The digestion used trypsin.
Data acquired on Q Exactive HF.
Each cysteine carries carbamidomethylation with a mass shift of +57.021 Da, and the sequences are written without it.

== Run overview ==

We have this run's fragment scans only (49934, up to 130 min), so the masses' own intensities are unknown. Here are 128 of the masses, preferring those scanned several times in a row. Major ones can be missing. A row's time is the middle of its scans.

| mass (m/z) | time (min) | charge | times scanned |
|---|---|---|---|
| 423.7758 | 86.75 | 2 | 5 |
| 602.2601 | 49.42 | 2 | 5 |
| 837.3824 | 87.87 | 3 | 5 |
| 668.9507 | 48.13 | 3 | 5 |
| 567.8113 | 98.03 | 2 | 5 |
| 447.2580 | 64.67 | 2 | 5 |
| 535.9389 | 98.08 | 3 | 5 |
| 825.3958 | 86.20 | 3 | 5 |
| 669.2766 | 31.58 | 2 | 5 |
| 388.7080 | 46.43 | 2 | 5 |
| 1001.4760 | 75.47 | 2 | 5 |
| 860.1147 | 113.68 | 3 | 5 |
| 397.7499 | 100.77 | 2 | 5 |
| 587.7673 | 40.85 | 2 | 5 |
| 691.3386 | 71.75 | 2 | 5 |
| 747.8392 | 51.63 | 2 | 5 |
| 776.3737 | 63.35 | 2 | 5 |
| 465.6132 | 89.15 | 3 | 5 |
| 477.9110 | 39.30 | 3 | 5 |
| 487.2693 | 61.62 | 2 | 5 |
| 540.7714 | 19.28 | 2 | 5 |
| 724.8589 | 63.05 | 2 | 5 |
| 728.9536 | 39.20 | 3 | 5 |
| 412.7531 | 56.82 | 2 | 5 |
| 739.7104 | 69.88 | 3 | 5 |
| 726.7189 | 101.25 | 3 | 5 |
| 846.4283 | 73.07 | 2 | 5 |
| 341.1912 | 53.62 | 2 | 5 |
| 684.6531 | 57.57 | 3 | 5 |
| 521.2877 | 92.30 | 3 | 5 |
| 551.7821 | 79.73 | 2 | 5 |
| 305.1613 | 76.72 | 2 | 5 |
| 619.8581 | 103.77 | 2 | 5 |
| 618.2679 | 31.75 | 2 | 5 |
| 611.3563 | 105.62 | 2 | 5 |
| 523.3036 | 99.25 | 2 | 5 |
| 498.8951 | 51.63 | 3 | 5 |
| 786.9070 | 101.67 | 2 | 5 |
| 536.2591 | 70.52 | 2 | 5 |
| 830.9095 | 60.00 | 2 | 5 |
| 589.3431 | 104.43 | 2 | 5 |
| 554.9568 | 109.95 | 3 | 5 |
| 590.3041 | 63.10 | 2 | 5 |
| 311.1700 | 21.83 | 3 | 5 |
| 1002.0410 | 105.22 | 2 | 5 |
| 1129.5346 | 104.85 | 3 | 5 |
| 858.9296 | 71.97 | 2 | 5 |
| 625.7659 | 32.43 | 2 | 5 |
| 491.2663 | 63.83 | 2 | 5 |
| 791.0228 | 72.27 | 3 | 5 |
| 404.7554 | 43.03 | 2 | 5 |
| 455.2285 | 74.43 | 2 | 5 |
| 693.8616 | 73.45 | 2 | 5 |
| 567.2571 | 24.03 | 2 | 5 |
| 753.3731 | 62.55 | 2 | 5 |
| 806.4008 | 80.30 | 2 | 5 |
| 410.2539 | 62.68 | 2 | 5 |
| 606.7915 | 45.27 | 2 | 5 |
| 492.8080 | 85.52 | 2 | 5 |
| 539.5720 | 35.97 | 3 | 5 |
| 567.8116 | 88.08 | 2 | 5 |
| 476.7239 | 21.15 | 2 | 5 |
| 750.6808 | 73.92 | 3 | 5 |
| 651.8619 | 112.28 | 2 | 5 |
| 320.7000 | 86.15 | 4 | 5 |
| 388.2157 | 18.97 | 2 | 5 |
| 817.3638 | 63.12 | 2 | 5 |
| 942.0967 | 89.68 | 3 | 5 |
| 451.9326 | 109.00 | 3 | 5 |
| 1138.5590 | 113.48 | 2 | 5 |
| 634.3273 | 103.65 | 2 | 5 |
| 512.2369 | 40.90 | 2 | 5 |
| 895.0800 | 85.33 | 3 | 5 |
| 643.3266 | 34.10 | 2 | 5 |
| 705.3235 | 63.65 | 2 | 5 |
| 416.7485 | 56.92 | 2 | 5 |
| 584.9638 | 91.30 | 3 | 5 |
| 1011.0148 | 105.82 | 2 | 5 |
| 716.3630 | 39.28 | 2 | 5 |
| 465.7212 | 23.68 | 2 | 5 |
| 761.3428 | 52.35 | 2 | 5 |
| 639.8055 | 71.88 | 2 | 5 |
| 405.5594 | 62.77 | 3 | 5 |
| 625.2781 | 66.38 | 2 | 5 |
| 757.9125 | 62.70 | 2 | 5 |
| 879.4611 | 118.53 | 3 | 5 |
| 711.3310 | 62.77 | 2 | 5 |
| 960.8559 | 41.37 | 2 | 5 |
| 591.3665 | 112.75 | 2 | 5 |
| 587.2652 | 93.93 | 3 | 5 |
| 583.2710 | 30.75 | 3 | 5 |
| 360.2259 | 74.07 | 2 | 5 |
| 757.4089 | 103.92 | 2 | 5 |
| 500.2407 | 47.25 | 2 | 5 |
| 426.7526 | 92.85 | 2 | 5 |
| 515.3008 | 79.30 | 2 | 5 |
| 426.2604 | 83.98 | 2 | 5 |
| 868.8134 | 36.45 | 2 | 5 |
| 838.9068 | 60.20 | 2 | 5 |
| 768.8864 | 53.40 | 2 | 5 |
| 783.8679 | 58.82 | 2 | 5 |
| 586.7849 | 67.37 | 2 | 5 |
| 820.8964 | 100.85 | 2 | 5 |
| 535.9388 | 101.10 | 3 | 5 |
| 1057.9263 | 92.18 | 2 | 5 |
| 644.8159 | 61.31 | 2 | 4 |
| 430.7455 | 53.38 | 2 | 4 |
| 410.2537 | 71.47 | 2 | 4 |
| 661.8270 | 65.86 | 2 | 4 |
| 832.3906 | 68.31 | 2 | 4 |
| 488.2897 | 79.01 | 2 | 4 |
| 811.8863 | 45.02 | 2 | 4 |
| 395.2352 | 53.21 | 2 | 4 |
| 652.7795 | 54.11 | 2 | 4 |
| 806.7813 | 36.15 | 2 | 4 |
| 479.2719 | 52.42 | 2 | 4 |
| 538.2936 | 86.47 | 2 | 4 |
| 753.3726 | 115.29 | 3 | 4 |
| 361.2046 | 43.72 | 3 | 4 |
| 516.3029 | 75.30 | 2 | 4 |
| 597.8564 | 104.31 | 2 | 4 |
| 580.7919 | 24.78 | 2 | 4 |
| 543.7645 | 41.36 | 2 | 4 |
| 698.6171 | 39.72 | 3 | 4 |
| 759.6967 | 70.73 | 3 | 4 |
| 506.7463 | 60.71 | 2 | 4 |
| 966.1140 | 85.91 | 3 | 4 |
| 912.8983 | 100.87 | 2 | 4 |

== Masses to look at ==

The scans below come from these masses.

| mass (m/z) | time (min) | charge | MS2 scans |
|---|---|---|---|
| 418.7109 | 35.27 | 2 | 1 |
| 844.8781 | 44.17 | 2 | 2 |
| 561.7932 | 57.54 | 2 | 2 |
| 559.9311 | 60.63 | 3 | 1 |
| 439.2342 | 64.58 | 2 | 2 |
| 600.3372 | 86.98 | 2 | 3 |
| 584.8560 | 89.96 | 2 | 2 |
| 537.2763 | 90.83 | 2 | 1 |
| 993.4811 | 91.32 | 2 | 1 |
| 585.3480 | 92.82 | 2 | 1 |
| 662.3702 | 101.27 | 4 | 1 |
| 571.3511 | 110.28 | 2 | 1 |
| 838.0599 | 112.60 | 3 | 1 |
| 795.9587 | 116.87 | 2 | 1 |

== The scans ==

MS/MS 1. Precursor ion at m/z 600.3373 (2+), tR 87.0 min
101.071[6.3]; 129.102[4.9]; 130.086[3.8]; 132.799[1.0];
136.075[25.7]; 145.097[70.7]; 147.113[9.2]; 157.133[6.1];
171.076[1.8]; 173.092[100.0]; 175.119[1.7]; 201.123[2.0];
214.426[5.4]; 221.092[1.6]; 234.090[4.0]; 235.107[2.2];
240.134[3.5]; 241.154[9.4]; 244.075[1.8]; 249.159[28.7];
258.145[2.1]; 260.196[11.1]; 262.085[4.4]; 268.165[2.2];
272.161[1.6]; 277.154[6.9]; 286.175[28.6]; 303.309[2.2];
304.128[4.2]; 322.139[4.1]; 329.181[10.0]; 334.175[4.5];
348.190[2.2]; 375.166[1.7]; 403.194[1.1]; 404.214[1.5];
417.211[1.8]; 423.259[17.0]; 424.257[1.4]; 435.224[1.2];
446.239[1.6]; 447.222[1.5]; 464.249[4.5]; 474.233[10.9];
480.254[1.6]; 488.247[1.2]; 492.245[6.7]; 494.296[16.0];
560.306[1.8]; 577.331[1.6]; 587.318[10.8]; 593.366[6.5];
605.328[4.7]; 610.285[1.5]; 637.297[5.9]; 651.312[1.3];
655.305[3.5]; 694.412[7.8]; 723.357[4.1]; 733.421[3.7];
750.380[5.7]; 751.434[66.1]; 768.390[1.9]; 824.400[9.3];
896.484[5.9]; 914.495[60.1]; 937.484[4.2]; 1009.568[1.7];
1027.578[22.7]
Interpretation: TALYGTVAYLK (very strong)
Peak annotations: b2 = 173.092; a2 = 145.097; y7 = 751.434; y8 = 914.495; LY-CO internal = 249.159; b3 = 286.175; immonium Y = 136.075; y9 = 1027.578; y3 = 423.259; y4 = 494.296; y2 = 260.196; GTVA internal = 329.181; y1 = 147.113; y6 = 694.412; LY internal = 277.154; y5 = 593.366; y8-H2O = 896.484; y1-H2O = 129.102; LYG internal = 334.175; YGT-H2O internal = 304.128; YGT internal = 322.139; y1-NH3 = 130.086; y7-H2O = 733.421; GTV-H2O internal = 240.134; AY internal = 235.107; ALY internal = 348.190; b3-H2O = 268.165; GTV internal = 258.145; TV internal = 201.123; y9-H2O = 1009.568; TVA internal = 272.161; YG internal = 221.092; b5-H2O = 488.247; LYGT internal = 435.224
Probable co-eluting peptide: CTITGWGFTR [z=2] - y1 = 175.119; b2 = 262.085; b3 = 375.166; y4 = 480.254; y6 = 723.357; y7 = 824.400; y8 = 937.484

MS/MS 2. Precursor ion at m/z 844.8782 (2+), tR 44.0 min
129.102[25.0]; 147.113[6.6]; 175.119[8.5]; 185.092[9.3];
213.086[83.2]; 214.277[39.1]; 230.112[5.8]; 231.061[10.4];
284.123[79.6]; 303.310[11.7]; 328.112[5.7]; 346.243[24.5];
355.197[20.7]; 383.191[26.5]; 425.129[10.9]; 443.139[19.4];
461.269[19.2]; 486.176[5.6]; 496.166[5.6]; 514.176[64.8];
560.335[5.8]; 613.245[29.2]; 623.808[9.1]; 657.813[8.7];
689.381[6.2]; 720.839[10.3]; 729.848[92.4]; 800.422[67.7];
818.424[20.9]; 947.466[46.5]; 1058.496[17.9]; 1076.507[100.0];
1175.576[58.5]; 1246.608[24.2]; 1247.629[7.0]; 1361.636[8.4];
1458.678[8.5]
Interpretation: DDPDAVEEEEVDAKK (very strong)
Peak annotations: y9 = 1076.507; y13^2+ = 729.848; DP internal = 213.086; PDA internal = 284.123; b5 = 514.176; y10 = 1175.576; y8 = 947.466; b6 = 613.245; PDAV internal = 383.191; y1-H2O = 129.102; y3 = 346.243; y11 = 1246.608; y7 = 818.424; b4 = 443.139; y4 = 461.269; y9-H2O = 1058.496; b4-H2O = 425.129; b2 = 231.061; y13-H2O^2+ = 720.839; DP-CO internal = 185.092; y11^2+ = 623.808; y13 = 1458.678; y12 = 1361.636; y1 = 147.113; y6 = 689.381; y5 = 560.335; b3 = 328.112; b5-H2O = 496.166

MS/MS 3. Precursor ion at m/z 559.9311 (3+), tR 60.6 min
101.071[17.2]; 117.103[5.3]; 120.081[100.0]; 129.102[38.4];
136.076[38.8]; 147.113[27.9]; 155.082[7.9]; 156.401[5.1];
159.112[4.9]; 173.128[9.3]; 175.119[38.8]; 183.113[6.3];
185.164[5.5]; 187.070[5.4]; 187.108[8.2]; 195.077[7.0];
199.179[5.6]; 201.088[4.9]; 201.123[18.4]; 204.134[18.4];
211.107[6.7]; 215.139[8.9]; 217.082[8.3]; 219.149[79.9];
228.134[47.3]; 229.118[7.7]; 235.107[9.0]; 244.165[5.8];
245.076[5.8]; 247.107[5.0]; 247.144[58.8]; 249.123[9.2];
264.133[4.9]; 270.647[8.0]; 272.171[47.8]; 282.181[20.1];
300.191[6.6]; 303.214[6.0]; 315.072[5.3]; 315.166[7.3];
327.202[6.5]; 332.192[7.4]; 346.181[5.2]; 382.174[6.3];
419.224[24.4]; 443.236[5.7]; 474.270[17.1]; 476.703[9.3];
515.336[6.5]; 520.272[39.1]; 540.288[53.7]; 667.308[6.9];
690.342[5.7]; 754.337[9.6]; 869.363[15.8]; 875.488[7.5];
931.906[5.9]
Interpretation: FVVQYATDSM(ox)TSQGK (very strong)
Peak annotations: immonium F = 120.081; a2 = 219.149; b2 = 247.144; VQ internal = 228.134; y5 = 520.272; immonium Y = 136.076; y1-H2O = 129.102; y1 = 147.113; y4 = 419.224; y2 = 204.134; immonium Q = 101.071; b4 = 474.270; y8 = 869.363; y7 = 754.337; y9-H2O^2+ = 476.703; YA internal = 235.107; TD internal = 217.082; y2-NH3 = 187.108; y3 = 332.192; y3-NH3 = 315.166; y6 = 667.308; VVQ internal = 327.202; y7-CH4SO = 690.342

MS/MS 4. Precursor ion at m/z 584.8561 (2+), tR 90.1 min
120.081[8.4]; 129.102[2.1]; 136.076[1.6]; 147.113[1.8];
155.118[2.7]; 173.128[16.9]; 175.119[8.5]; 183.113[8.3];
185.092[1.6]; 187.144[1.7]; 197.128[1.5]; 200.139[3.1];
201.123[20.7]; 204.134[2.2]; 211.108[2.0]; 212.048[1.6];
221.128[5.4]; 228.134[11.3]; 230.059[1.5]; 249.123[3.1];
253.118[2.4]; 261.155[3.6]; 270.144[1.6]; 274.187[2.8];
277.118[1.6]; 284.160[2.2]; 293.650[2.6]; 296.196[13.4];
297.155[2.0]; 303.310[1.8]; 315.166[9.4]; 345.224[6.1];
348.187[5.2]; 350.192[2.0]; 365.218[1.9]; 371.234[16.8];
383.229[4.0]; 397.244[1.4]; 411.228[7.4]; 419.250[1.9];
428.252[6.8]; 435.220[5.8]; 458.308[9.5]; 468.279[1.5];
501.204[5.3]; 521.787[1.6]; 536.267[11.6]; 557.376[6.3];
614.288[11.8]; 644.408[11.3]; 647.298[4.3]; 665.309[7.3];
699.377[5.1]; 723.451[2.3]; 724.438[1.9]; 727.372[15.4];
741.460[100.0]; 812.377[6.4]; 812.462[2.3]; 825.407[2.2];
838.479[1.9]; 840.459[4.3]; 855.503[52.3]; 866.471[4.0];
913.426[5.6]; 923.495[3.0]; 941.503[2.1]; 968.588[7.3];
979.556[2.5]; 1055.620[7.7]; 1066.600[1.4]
Interpretation: LSINPSVLAVR (very strong)
Peak annotations: y7 = 741.460; y8 = 855.503; b2 = 201.123; a2 = 173.128; y7^2+ = 371.234; b3-H2O = 296.196; y6 = 644.408; IN internal = 228.134; y4 = 458.308; SIN internal = 315.166; y1 = 175.119; b2-H2O = 183.113; y10 = 1055.620; b4-NH3 = 411.228; y9 = 968.588; b4 = 428.252; y5 = 557.376; y3 = 345.224; IN-CO internal = 200.139; y2 = 274.187; y7-H2O = 723.451; PSV internal = 284.160; SIN-H2O internal = 297.155; y8-NH3 = 838.479; y8-H2O^2+ = 419.250; y7-NH3 = 724.438; PS internal = 185.092; PSVLA internal = 468.279; PSVL internal = 397.244
Probable co-eluting peptide: NDRDLILTFETSSGGK [z=3] - y1 = 147.113; y2 = 204.134; y3 = 261.155; y4 = 348.187; y5 = 435.220; b4 = 501.204; y6 = 536.267; b5 = 614.288; y7 = 665.309; b6 = 727.372; y8 = 812.377; b7 = 840.459; y9 = 913.426; b8 = 941.503

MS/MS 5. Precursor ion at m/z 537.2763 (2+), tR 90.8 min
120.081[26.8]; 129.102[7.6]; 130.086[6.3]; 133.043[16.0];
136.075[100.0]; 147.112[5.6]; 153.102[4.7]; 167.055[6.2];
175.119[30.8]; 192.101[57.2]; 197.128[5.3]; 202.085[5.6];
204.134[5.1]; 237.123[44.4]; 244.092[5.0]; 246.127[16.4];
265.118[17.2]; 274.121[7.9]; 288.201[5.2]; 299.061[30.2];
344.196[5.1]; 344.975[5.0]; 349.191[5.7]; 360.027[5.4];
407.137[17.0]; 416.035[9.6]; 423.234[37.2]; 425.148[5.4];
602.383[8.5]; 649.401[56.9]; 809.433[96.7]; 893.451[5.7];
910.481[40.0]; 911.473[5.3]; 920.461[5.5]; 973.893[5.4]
Interpretation: YTCLLTFR (very strong)
Peak annotations: immonium Y = 136.075; y6 = 809.433; y5 = 649.401; a2 = 237.123; y7 = 910.481; y3 = 423.234; y1 = 175.119; immonium F = 120.081; b2 = 265.118; b3-H2O = 407.137; CL-CO internal = 246.127; immonium C(cam) = 133.043; CL internal = 274.121; y7-NH3 = 893.451; b3 = 425.148

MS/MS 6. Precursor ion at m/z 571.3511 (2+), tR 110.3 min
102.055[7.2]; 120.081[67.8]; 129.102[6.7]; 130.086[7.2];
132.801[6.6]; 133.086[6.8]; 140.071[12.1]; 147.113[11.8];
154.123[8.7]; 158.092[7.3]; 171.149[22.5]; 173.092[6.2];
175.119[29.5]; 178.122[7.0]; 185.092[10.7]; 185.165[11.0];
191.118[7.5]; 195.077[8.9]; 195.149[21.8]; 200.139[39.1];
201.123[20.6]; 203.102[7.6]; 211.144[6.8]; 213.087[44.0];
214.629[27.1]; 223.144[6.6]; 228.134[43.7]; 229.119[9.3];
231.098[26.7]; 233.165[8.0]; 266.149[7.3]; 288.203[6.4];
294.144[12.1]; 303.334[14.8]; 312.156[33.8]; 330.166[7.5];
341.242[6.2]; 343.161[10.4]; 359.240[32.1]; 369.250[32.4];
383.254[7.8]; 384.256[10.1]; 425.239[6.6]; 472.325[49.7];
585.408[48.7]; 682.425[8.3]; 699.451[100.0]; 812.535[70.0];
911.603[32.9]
Interpretation: ETVLNLLALR (very strong)
Peak annotations: y6 = 699.451; y7 = 812.535; y4 = 472.325; y5 = 585.408; b2-H2O = 213.087; LN internal = 228.134; LN-CO internal = 200.139; b3-H2O = 312.156; y8 = 911.603; y3 = 359.240; y1 = 175.119; b2 = 231.098; TV internal = 201.123; y6-NH3 = 682.425; a2 = 203.102; b3 = 330.166; y1-NH3 = 158.092; a1 = 102.055; b4-H2O = 425.239; y2 = 288.203

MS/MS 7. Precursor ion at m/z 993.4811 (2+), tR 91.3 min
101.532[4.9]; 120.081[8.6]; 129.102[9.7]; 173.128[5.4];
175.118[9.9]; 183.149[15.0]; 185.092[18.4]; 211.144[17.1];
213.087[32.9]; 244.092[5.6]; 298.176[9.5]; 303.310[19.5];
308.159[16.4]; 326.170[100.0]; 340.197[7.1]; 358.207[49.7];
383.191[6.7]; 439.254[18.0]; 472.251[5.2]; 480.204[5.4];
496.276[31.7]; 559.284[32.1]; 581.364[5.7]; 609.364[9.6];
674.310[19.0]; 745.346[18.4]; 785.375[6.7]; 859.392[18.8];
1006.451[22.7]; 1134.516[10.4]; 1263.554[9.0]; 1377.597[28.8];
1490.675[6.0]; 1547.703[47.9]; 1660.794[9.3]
Interpretation: DPILGLNEQFNADSNPNK (very strong)
Peak annotations: b3 = 326.170; y3 = 358.207; y14 = 1547.703; b2 = 213.087; y5 = 559.284; b5 = 496.276; y12 = 1377.597; y9 = 1006.451; y6 = 674.310; y8 = 859.392; y7 = 745.346; a2 = 185.092; b4 = 439.254; PI internal = 211.144; b3-H2O = 308.159; PI-CO internal = 183.149; y10 = 1134.516; y1-H2O = 129.102; b6 = 609.364; a3 = 298.176; y15 = 1660.794; y11 = 1263.554; immonium F = 120.081; y3-H2O = 340.197; y13 = 1490.675; a6 = 581.364; NE internal = 244.092; y4 = 472.251

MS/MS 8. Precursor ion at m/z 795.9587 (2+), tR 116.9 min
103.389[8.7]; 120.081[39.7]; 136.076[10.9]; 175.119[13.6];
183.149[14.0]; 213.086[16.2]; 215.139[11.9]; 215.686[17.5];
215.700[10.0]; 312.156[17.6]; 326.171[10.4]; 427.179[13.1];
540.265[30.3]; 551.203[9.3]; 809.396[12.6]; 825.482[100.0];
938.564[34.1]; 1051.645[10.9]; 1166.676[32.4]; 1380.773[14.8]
Interpretation: LPDVDLLPELITPR (very strong)
Peak annotations: y7 = 825.482; y8 = 938.564; y10 = 1166.676; b5 = 540.265; PDV internal = 312.156; PD internal = 213.086; y12 = 1380.773; a2 = 183.149; y1 = 175.119; PDVD internal = 427.179; IT internal = 215.139; y9 = 1051.645; b3 = 326.171

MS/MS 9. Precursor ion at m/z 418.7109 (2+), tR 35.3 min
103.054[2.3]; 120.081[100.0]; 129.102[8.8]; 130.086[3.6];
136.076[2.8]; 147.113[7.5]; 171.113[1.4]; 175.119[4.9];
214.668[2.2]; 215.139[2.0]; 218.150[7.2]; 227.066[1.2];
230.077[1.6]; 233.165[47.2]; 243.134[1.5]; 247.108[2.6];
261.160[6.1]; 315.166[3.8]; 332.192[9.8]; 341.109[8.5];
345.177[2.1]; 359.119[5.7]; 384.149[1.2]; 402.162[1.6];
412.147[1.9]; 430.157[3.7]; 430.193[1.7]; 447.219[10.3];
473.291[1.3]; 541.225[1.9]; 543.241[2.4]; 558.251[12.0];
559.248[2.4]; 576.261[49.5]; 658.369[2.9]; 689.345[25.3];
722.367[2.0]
Interpretation: FLEDNAK (strong)
Peak annotations: immonium F = 120.081; y5 = 576.261; a2 = 233.165; y6 = 689.345; y5-H2O = 558.251; y4 = 447.219; y3 = 332.192; y1-H2O = 129.102; EDN-H2O internal = 341.109; y1 = 147.113; y2 = 218.150; b2 = 261.160; EDN internal = 359.119; y3-NH3 = 315.166; EDNA internal = 430.157; y1-NH3 = 130.086; y6^2+ = 345.177; LE-CO internal = 215.139; y4-NH3 = 430.193; DN internal = 230.077; LE internal = 243.134

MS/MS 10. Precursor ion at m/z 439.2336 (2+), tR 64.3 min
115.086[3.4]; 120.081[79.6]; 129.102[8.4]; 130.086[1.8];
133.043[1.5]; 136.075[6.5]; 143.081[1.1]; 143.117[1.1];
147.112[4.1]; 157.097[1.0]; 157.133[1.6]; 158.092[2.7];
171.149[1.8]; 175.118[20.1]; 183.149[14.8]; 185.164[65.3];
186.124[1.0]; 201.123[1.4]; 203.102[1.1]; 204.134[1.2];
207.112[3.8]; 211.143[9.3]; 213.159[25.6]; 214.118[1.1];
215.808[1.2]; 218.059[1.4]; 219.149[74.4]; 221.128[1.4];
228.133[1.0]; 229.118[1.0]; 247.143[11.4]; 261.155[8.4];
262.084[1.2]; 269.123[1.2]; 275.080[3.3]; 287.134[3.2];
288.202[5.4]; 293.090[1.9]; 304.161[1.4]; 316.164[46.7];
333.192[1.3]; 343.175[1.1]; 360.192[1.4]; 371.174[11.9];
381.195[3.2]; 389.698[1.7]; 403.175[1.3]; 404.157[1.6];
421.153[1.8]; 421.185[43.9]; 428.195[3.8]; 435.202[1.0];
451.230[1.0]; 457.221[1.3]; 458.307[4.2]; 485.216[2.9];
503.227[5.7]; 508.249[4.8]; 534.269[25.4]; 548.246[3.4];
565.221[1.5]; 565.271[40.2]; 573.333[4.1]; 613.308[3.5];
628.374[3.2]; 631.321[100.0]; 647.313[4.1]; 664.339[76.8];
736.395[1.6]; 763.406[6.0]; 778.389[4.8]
Interpretation: VFPLCGGK (very strong)
Peak annotations: y6 = 631.321; immonium F = 120.081; a2 = 219.149; y6^2+ = 316.164; y4 = 421.185; y5 = 534.269; PL-CO internal = 183.149; PLC internal = 371.174; b2 = 247.143; PL internal = 211.143; y1-H2O = 129.102; y3 = 261.155; y7 = 778.389; y1 = 147.112; PLCG internal = 428.195; CGG internal = 275.080; PLCGG internal = 485.216; y1-NH3 = 130.086; y7^2+ = 389.698; y4-NH3 = 404.157; immonium C(cam) = 133.043; CG internal = 218.059; y4-H2O = 403.175; y2 = 204.134; y2-H2O = 186.124
Probable co-eluting peptide: LVVGGFER [z=2] - y1 = 175.118; b2 = 213.159; y2 = 304.161; y3 = 451.230; y4 = 508.249; y5 = 565.271; y6 = 664.339; y7 = 763.406

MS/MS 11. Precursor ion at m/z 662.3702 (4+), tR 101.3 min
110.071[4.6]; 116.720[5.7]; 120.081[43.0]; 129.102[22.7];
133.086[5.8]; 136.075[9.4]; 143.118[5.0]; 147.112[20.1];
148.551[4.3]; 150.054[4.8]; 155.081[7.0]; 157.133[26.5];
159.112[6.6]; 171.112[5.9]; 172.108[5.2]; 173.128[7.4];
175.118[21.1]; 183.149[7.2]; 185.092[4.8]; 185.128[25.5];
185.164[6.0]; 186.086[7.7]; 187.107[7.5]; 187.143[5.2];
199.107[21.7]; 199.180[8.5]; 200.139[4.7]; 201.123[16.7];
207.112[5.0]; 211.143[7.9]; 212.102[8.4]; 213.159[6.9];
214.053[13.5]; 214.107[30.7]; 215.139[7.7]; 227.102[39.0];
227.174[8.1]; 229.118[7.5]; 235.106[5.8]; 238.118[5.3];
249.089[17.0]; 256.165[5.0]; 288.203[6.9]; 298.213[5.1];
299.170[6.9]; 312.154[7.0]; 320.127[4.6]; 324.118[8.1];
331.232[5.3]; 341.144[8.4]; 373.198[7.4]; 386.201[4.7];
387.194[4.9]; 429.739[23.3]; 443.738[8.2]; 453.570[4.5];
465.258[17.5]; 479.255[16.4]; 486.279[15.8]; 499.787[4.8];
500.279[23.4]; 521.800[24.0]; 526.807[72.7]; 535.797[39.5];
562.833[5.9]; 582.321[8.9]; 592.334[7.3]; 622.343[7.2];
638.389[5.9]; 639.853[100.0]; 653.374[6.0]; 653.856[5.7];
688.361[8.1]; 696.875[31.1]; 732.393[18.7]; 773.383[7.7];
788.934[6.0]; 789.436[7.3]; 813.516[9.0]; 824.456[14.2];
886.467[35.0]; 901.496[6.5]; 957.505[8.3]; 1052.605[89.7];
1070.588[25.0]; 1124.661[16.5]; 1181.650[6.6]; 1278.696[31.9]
Interpretation: TM(ox)ADKPIILALANPEPEIRPELAK (very strong)
Peak annotations: y11^2+ = 639.853; y9 = 1052.605; y9^2+ = 526.807; b10^2+ = 535.797; PE internal = 227.102; b8 = 886.467; y11 = 1278.696; y12^2+ = 696.875; LA-CO internal = 157.133; LA internal = 185.128; b10 = 1070.588; b9^2+ = 500.279; y1-H2O = 129.102; PE-CO internal = 199.107; y1 = 147.112; y13^2+ = 732.393; b2 = 249.089; y2-NH3 = 201.123; y15^2+ = 824.456; y10-H2O^2+ = 582.321; II-CO internal = 199.180; NP internal = 212.102; NPE internal = 341.144; b8^2+ = 443.738; II internal = 227.174; y12-NH3^2+ = 688.361; PI internal = 211.143; AN internal = 186.086; b7 = 773.383; b11^2+ = 592.334; y14^2+ isotope = 789.436; PI-CO internal = 183.149; LAN internal = 299.170; y10 = 1181.650; y14^2+ = 788.934; y3 = 331.232; ILA internal = 298.213; ALA internal = 256.165; b7^2+ = 387.194; b2-CH4SO = 185.092; y2-H2O = 200.139; b3 = 320.127

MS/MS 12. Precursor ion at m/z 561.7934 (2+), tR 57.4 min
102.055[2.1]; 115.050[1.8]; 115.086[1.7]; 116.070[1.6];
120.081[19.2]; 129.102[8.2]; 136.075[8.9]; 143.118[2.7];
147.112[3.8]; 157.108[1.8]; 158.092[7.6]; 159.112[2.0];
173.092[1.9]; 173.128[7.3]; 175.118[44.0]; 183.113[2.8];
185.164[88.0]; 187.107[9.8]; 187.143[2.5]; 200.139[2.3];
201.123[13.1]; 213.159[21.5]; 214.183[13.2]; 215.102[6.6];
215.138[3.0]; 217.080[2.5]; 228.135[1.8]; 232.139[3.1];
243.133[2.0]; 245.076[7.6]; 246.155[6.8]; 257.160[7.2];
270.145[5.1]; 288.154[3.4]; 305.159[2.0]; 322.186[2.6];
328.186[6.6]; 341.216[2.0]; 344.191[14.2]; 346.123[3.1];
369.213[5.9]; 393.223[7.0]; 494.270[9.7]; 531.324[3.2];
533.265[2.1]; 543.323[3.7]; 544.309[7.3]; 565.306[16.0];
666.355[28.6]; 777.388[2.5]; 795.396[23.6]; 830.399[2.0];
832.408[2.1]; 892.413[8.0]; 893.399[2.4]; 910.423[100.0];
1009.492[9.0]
Interpretation: LVN(deam)ETATAFR (very strong)
Peak annotations: y8 = 910.423; a2 = 185.164; y1 = 175.118; y6 = 666.355; y7 = 795.396; b2 = 213.159; immonium F = 120.081; y5 = 565.306; VN(deam)-CO internal = 187.107; y4 = 494.270; y9 = 1009.492; y8-H2O = 892.413; N(deam)E internal = 245.076; y1-NH3 = 158.092; y3 = 393.223; b3 = 328.186; VN(deam) internal = 215.102; N(deam)ET internal = 346.123; y2 = 322.186; y7-H2O = 777.388; N(deam)E-CO internal = 217.080; y8-NH3 = 893.399; immonium E = 102.055; y2-NH3 = 305.159; TA internal = 173.092; y1-H2O = 157.108

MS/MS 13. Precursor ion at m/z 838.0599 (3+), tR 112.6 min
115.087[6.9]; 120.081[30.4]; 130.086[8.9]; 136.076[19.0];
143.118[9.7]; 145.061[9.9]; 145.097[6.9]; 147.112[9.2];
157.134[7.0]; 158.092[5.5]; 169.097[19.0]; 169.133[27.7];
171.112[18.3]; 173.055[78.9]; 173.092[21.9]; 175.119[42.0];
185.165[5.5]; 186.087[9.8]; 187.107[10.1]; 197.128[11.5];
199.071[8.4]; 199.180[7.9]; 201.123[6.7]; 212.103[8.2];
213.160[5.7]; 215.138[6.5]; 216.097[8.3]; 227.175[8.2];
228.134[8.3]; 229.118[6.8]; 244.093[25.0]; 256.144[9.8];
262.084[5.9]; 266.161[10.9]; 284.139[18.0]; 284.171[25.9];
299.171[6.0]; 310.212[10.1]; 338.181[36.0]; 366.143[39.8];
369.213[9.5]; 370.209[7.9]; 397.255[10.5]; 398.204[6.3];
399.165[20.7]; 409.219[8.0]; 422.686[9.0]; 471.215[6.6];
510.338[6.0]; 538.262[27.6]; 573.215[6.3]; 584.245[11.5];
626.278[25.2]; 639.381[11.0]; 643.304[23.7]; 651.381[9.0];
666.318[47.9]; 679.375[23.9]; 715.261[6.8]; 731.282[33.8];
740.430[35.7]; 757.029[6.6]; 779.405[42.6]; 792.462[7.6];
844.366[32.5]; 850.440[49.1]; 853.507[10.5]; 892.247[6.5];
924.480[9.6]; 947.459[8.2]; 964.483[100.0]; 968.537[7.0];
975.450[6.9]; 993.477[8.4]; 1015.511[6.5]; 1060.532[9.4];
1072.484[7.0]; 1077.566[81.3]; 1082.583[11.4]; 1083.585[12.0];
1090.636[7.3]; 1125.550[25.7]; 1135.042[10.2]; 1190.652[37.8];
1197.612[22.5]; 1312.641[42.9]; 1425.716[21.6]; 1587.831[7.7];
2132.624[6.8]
Interpretation: DGAPWDANM(ox)ILDDGGDLTELLHK (very strong)
Peak annotations: b2 = 173.055; y12 = 1312.641; y6 = 740.430; PWDANM(ox) internal = 731.282; y2 = 284.171; b3 = 244.093; y11 = 1197.612; y13 = 1425.716; PWD internal = 399.165; y10 isotope = 1083.585; PWDAN internal = 584.245; y10 = 1082.583; y5 = 639.381; y2-H2O = 266.161; y7 = 853.507; y3 = 397.255; y20^2+ = 1135.042; a2 = 145.061; y1 = 147.112; y1-NH3 = 130.086; y18^2+ = 993.477; a3 = 216.097; y8 = 968.537; y20^3+ = 757.029; y4 = 510.338

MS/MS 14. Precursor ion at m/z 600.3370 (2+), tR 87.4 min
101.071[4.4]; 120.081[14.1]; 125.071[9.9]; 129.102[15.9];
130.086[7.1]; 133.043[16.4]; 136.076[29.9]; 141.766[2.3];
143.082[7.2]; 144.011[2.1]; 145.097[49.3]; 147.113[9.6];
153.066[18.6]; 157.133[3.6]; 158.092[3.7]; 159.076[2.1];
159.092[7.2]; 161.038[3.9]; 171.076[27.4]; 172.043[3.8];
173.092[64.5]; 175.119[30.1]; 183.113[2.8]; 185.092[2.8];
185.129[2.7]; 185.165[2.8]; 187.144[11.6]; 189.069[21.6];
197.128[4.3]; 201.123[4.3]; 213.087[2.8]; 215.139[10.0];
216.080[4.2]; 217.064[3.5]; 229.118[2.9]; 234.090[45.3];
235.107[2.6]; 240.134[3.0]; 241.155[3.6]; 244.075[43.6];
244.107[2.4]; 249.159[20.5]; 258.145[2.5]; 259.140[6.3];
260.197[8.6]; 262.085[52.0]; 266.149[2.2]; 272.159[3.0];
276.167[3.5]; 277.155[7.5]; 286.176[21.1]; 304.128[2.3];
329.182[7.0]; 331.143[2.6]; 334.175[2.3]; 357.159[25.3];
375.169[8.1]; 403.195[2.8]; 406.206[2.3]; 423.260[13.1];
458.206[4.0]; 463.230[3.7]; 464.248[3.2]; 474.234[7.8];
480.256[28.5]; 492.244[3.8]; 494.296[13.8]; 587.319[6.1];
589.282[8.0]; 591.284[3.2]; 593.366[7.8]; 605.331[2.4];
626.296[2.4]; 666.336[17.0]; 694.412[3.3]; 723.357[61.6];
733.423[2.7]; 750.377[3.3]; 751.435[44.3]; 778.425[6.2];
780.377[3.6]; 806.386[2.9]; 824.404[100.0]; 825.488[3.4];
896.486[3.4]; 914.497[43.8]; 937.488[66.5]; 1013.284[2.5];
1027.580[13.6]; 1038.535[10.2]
The same precursor as scan 1 and at about the same time. Recurring here: scan 1's y2, y3, y4, y5, y6, y7, y8 and y9.
Interpretation: TALYGTVAYLK (very strong)
Peak annotations: b2 = 173.092; a2 = 145.097; y7 = 751.435; y8 = 914.497; immonium Y = 136.076; b3 = 286.176; y1-H2O = 129.102; y4 = 494.296; y9 = 1027.580; y3 = 423.260; y1 = 147.113; y2 = 260.197; y5 = 593.366; y1-NH3 = 130.086; GTVA internal = 329.182; y8-H2O = 896.486; y6 = 694.412; TVA internal = 272.159; GTV-H2O internal = 240.134; y7-H2O = 733.423; GTV internal = 258.145; LYG internal = 334.175
Probable co-eluting peptide: CTITGWGFTR [z=2] - y1 = 175.119; b2 = 262.085; y2 = 276.167; b3 = 375.169; y4 = 480.256; y5 = 666.336; y6 = 723.357; y7 = 824.404; y8 = 937.488; y9 = 1038.535

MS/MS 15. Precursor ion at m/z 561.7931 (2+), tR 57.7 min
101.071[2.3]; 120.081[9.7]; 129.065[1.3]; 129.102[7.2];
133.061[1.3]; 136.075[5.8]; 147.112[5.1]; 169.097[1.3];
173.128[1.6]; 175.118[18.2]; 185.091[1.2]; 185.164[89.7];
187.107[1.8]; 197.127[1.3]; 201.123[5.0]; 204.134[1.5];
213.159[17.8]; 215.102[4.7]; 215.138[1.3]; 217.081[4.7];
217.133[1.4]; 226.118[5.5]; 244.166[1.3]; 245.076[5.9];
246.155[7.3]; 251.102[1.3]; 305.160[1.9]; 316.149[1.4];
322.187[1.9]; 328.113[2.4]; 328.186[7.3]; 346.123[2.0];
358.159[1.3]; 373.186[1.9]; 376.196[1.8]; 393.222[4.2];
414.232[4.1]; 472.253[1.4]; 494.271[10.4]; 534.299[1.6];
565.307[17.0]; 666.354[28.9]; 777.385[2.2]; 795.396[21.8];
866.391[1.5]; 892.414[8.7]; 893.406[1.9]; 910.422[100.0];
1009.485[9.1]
Same precursor as scan 12 and at about the same time. Shared peaks include scan 12's y2, y3, y4, y5, y6, y7, y8 and y9.
Interpretation: LVN(deam)ETATAFR (very strong)
Peak annotations: y8 = 910.422; a2 = 185.164; y6 = 666.354; y7 = 795.396; y1 = 175.118; b2 = 213.159; y5 = 565.307; y4 = 494.271; immonium F = 120.081; y9 = 1009.485; y8-H2O = 892.414; b3 = 328.186; N(deam)E internal = 245.076; VN(deam) internal = 215.102; N(deam)E-CO internal = 217.081; y3 = 393.222; N(deam)ET-H2O internal = 328.113; y7-H2O = 777.385; N(deam)ET internal = 346.123; y2-NH3 = 305.160; y2 = 322.187; VN(deam)-CO internal = 187.107; y3-NH3 = 376.196

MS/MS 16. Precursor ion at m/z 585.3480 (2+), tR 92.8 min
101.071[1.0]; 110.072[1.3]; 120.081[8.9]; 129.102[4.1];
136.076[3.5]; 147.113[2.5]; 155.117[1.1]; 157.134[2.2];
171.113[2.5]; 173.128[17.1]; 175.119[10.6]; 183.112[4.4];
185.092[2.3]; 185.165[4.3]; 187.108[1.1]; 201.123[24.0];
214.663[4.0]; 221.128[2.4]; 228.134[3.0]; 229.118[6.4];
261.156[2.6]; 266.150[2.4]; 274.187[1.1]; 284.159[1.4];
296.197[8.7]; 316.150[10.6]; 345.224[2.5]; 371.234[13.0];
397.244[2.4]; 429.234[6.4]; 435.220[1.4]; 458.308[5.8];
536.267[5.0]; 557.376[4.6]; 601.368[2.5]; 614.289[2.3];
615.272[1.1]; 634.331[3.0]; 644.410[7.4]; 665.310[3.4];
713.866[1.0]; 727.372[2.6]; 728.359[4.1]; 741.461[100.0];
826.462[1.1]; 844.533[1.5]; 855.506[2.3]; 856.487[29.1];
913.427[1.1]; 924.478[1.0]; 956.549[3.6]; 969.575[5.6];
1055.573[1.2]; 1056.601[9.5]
Relative to scan 4, this peptide measures about 0.98 Da heavier. Shared peaks include that scan's y1, y2, y3, y4, y5, y6, y7 and y7^2+. Shifted by that mass: scan 4's b4 to 429.234, y8 to 856.487, y9 to 969.575, y10 to 1056.601.
Interpretation: LSIN(deam)PSVLAVR (very strong)
Peak annotations: y7 = 741.461; y8 = 856.487; b2 = 201.123; a2 = 173.128; y7^2+ = 371.234; SIN(deam) internal = 316.150; y1 = 175.119; y10 = 1056.601; b3-H2O = 296.197; y6 = 644.410; b4 = 429.234; IN(deam) internal = 229.118; y4 = 458.308; y9 = 969.575; y5 = 557.376; b2-H2O = 183.112; AV internal = 171.113; y3 = 345.224; PSV-H2O internal = 266.150; PSVL internal = 397.244; PS internal = 185.092; PSV internal = 284.159; y2 = 274.187; SV internal = 187.108

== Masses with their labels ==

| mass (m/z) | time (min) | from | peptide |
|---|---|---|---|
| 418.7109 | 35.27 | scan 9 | FLEDNAK |
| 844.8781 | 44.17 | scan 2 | DDPDAVEEEEVDAKK |
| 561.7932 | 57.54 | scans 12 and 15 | LVN(deam)ETATAFR |
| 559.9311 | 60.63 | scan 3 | FVVQYATDSM(ox)TSQGK |
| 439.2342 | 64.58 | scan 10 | VFPLCGGK |
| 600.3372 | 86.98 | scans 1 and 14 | TALYGTVAYLK |
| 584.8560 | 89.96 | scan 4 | LSINPSVLAVR |
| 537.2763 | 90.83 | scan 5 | YTCLLTFR |
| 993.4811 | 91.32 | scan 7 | DPILGLNEQFNADSNPNK |
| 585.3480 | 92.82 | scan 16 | LSIN(deam)PSVLAVR |
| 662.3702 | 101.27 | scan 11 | TM(ox)ADKPIILALANPEPEIRPELAK |
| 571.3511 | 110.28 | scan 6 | ETVLNLLALR |
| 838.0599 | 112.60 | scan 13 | DGAPWDANM(ox)ILDDGGDLTELLHK |
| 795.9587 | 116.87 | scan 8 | LPDVDLLPELITPR |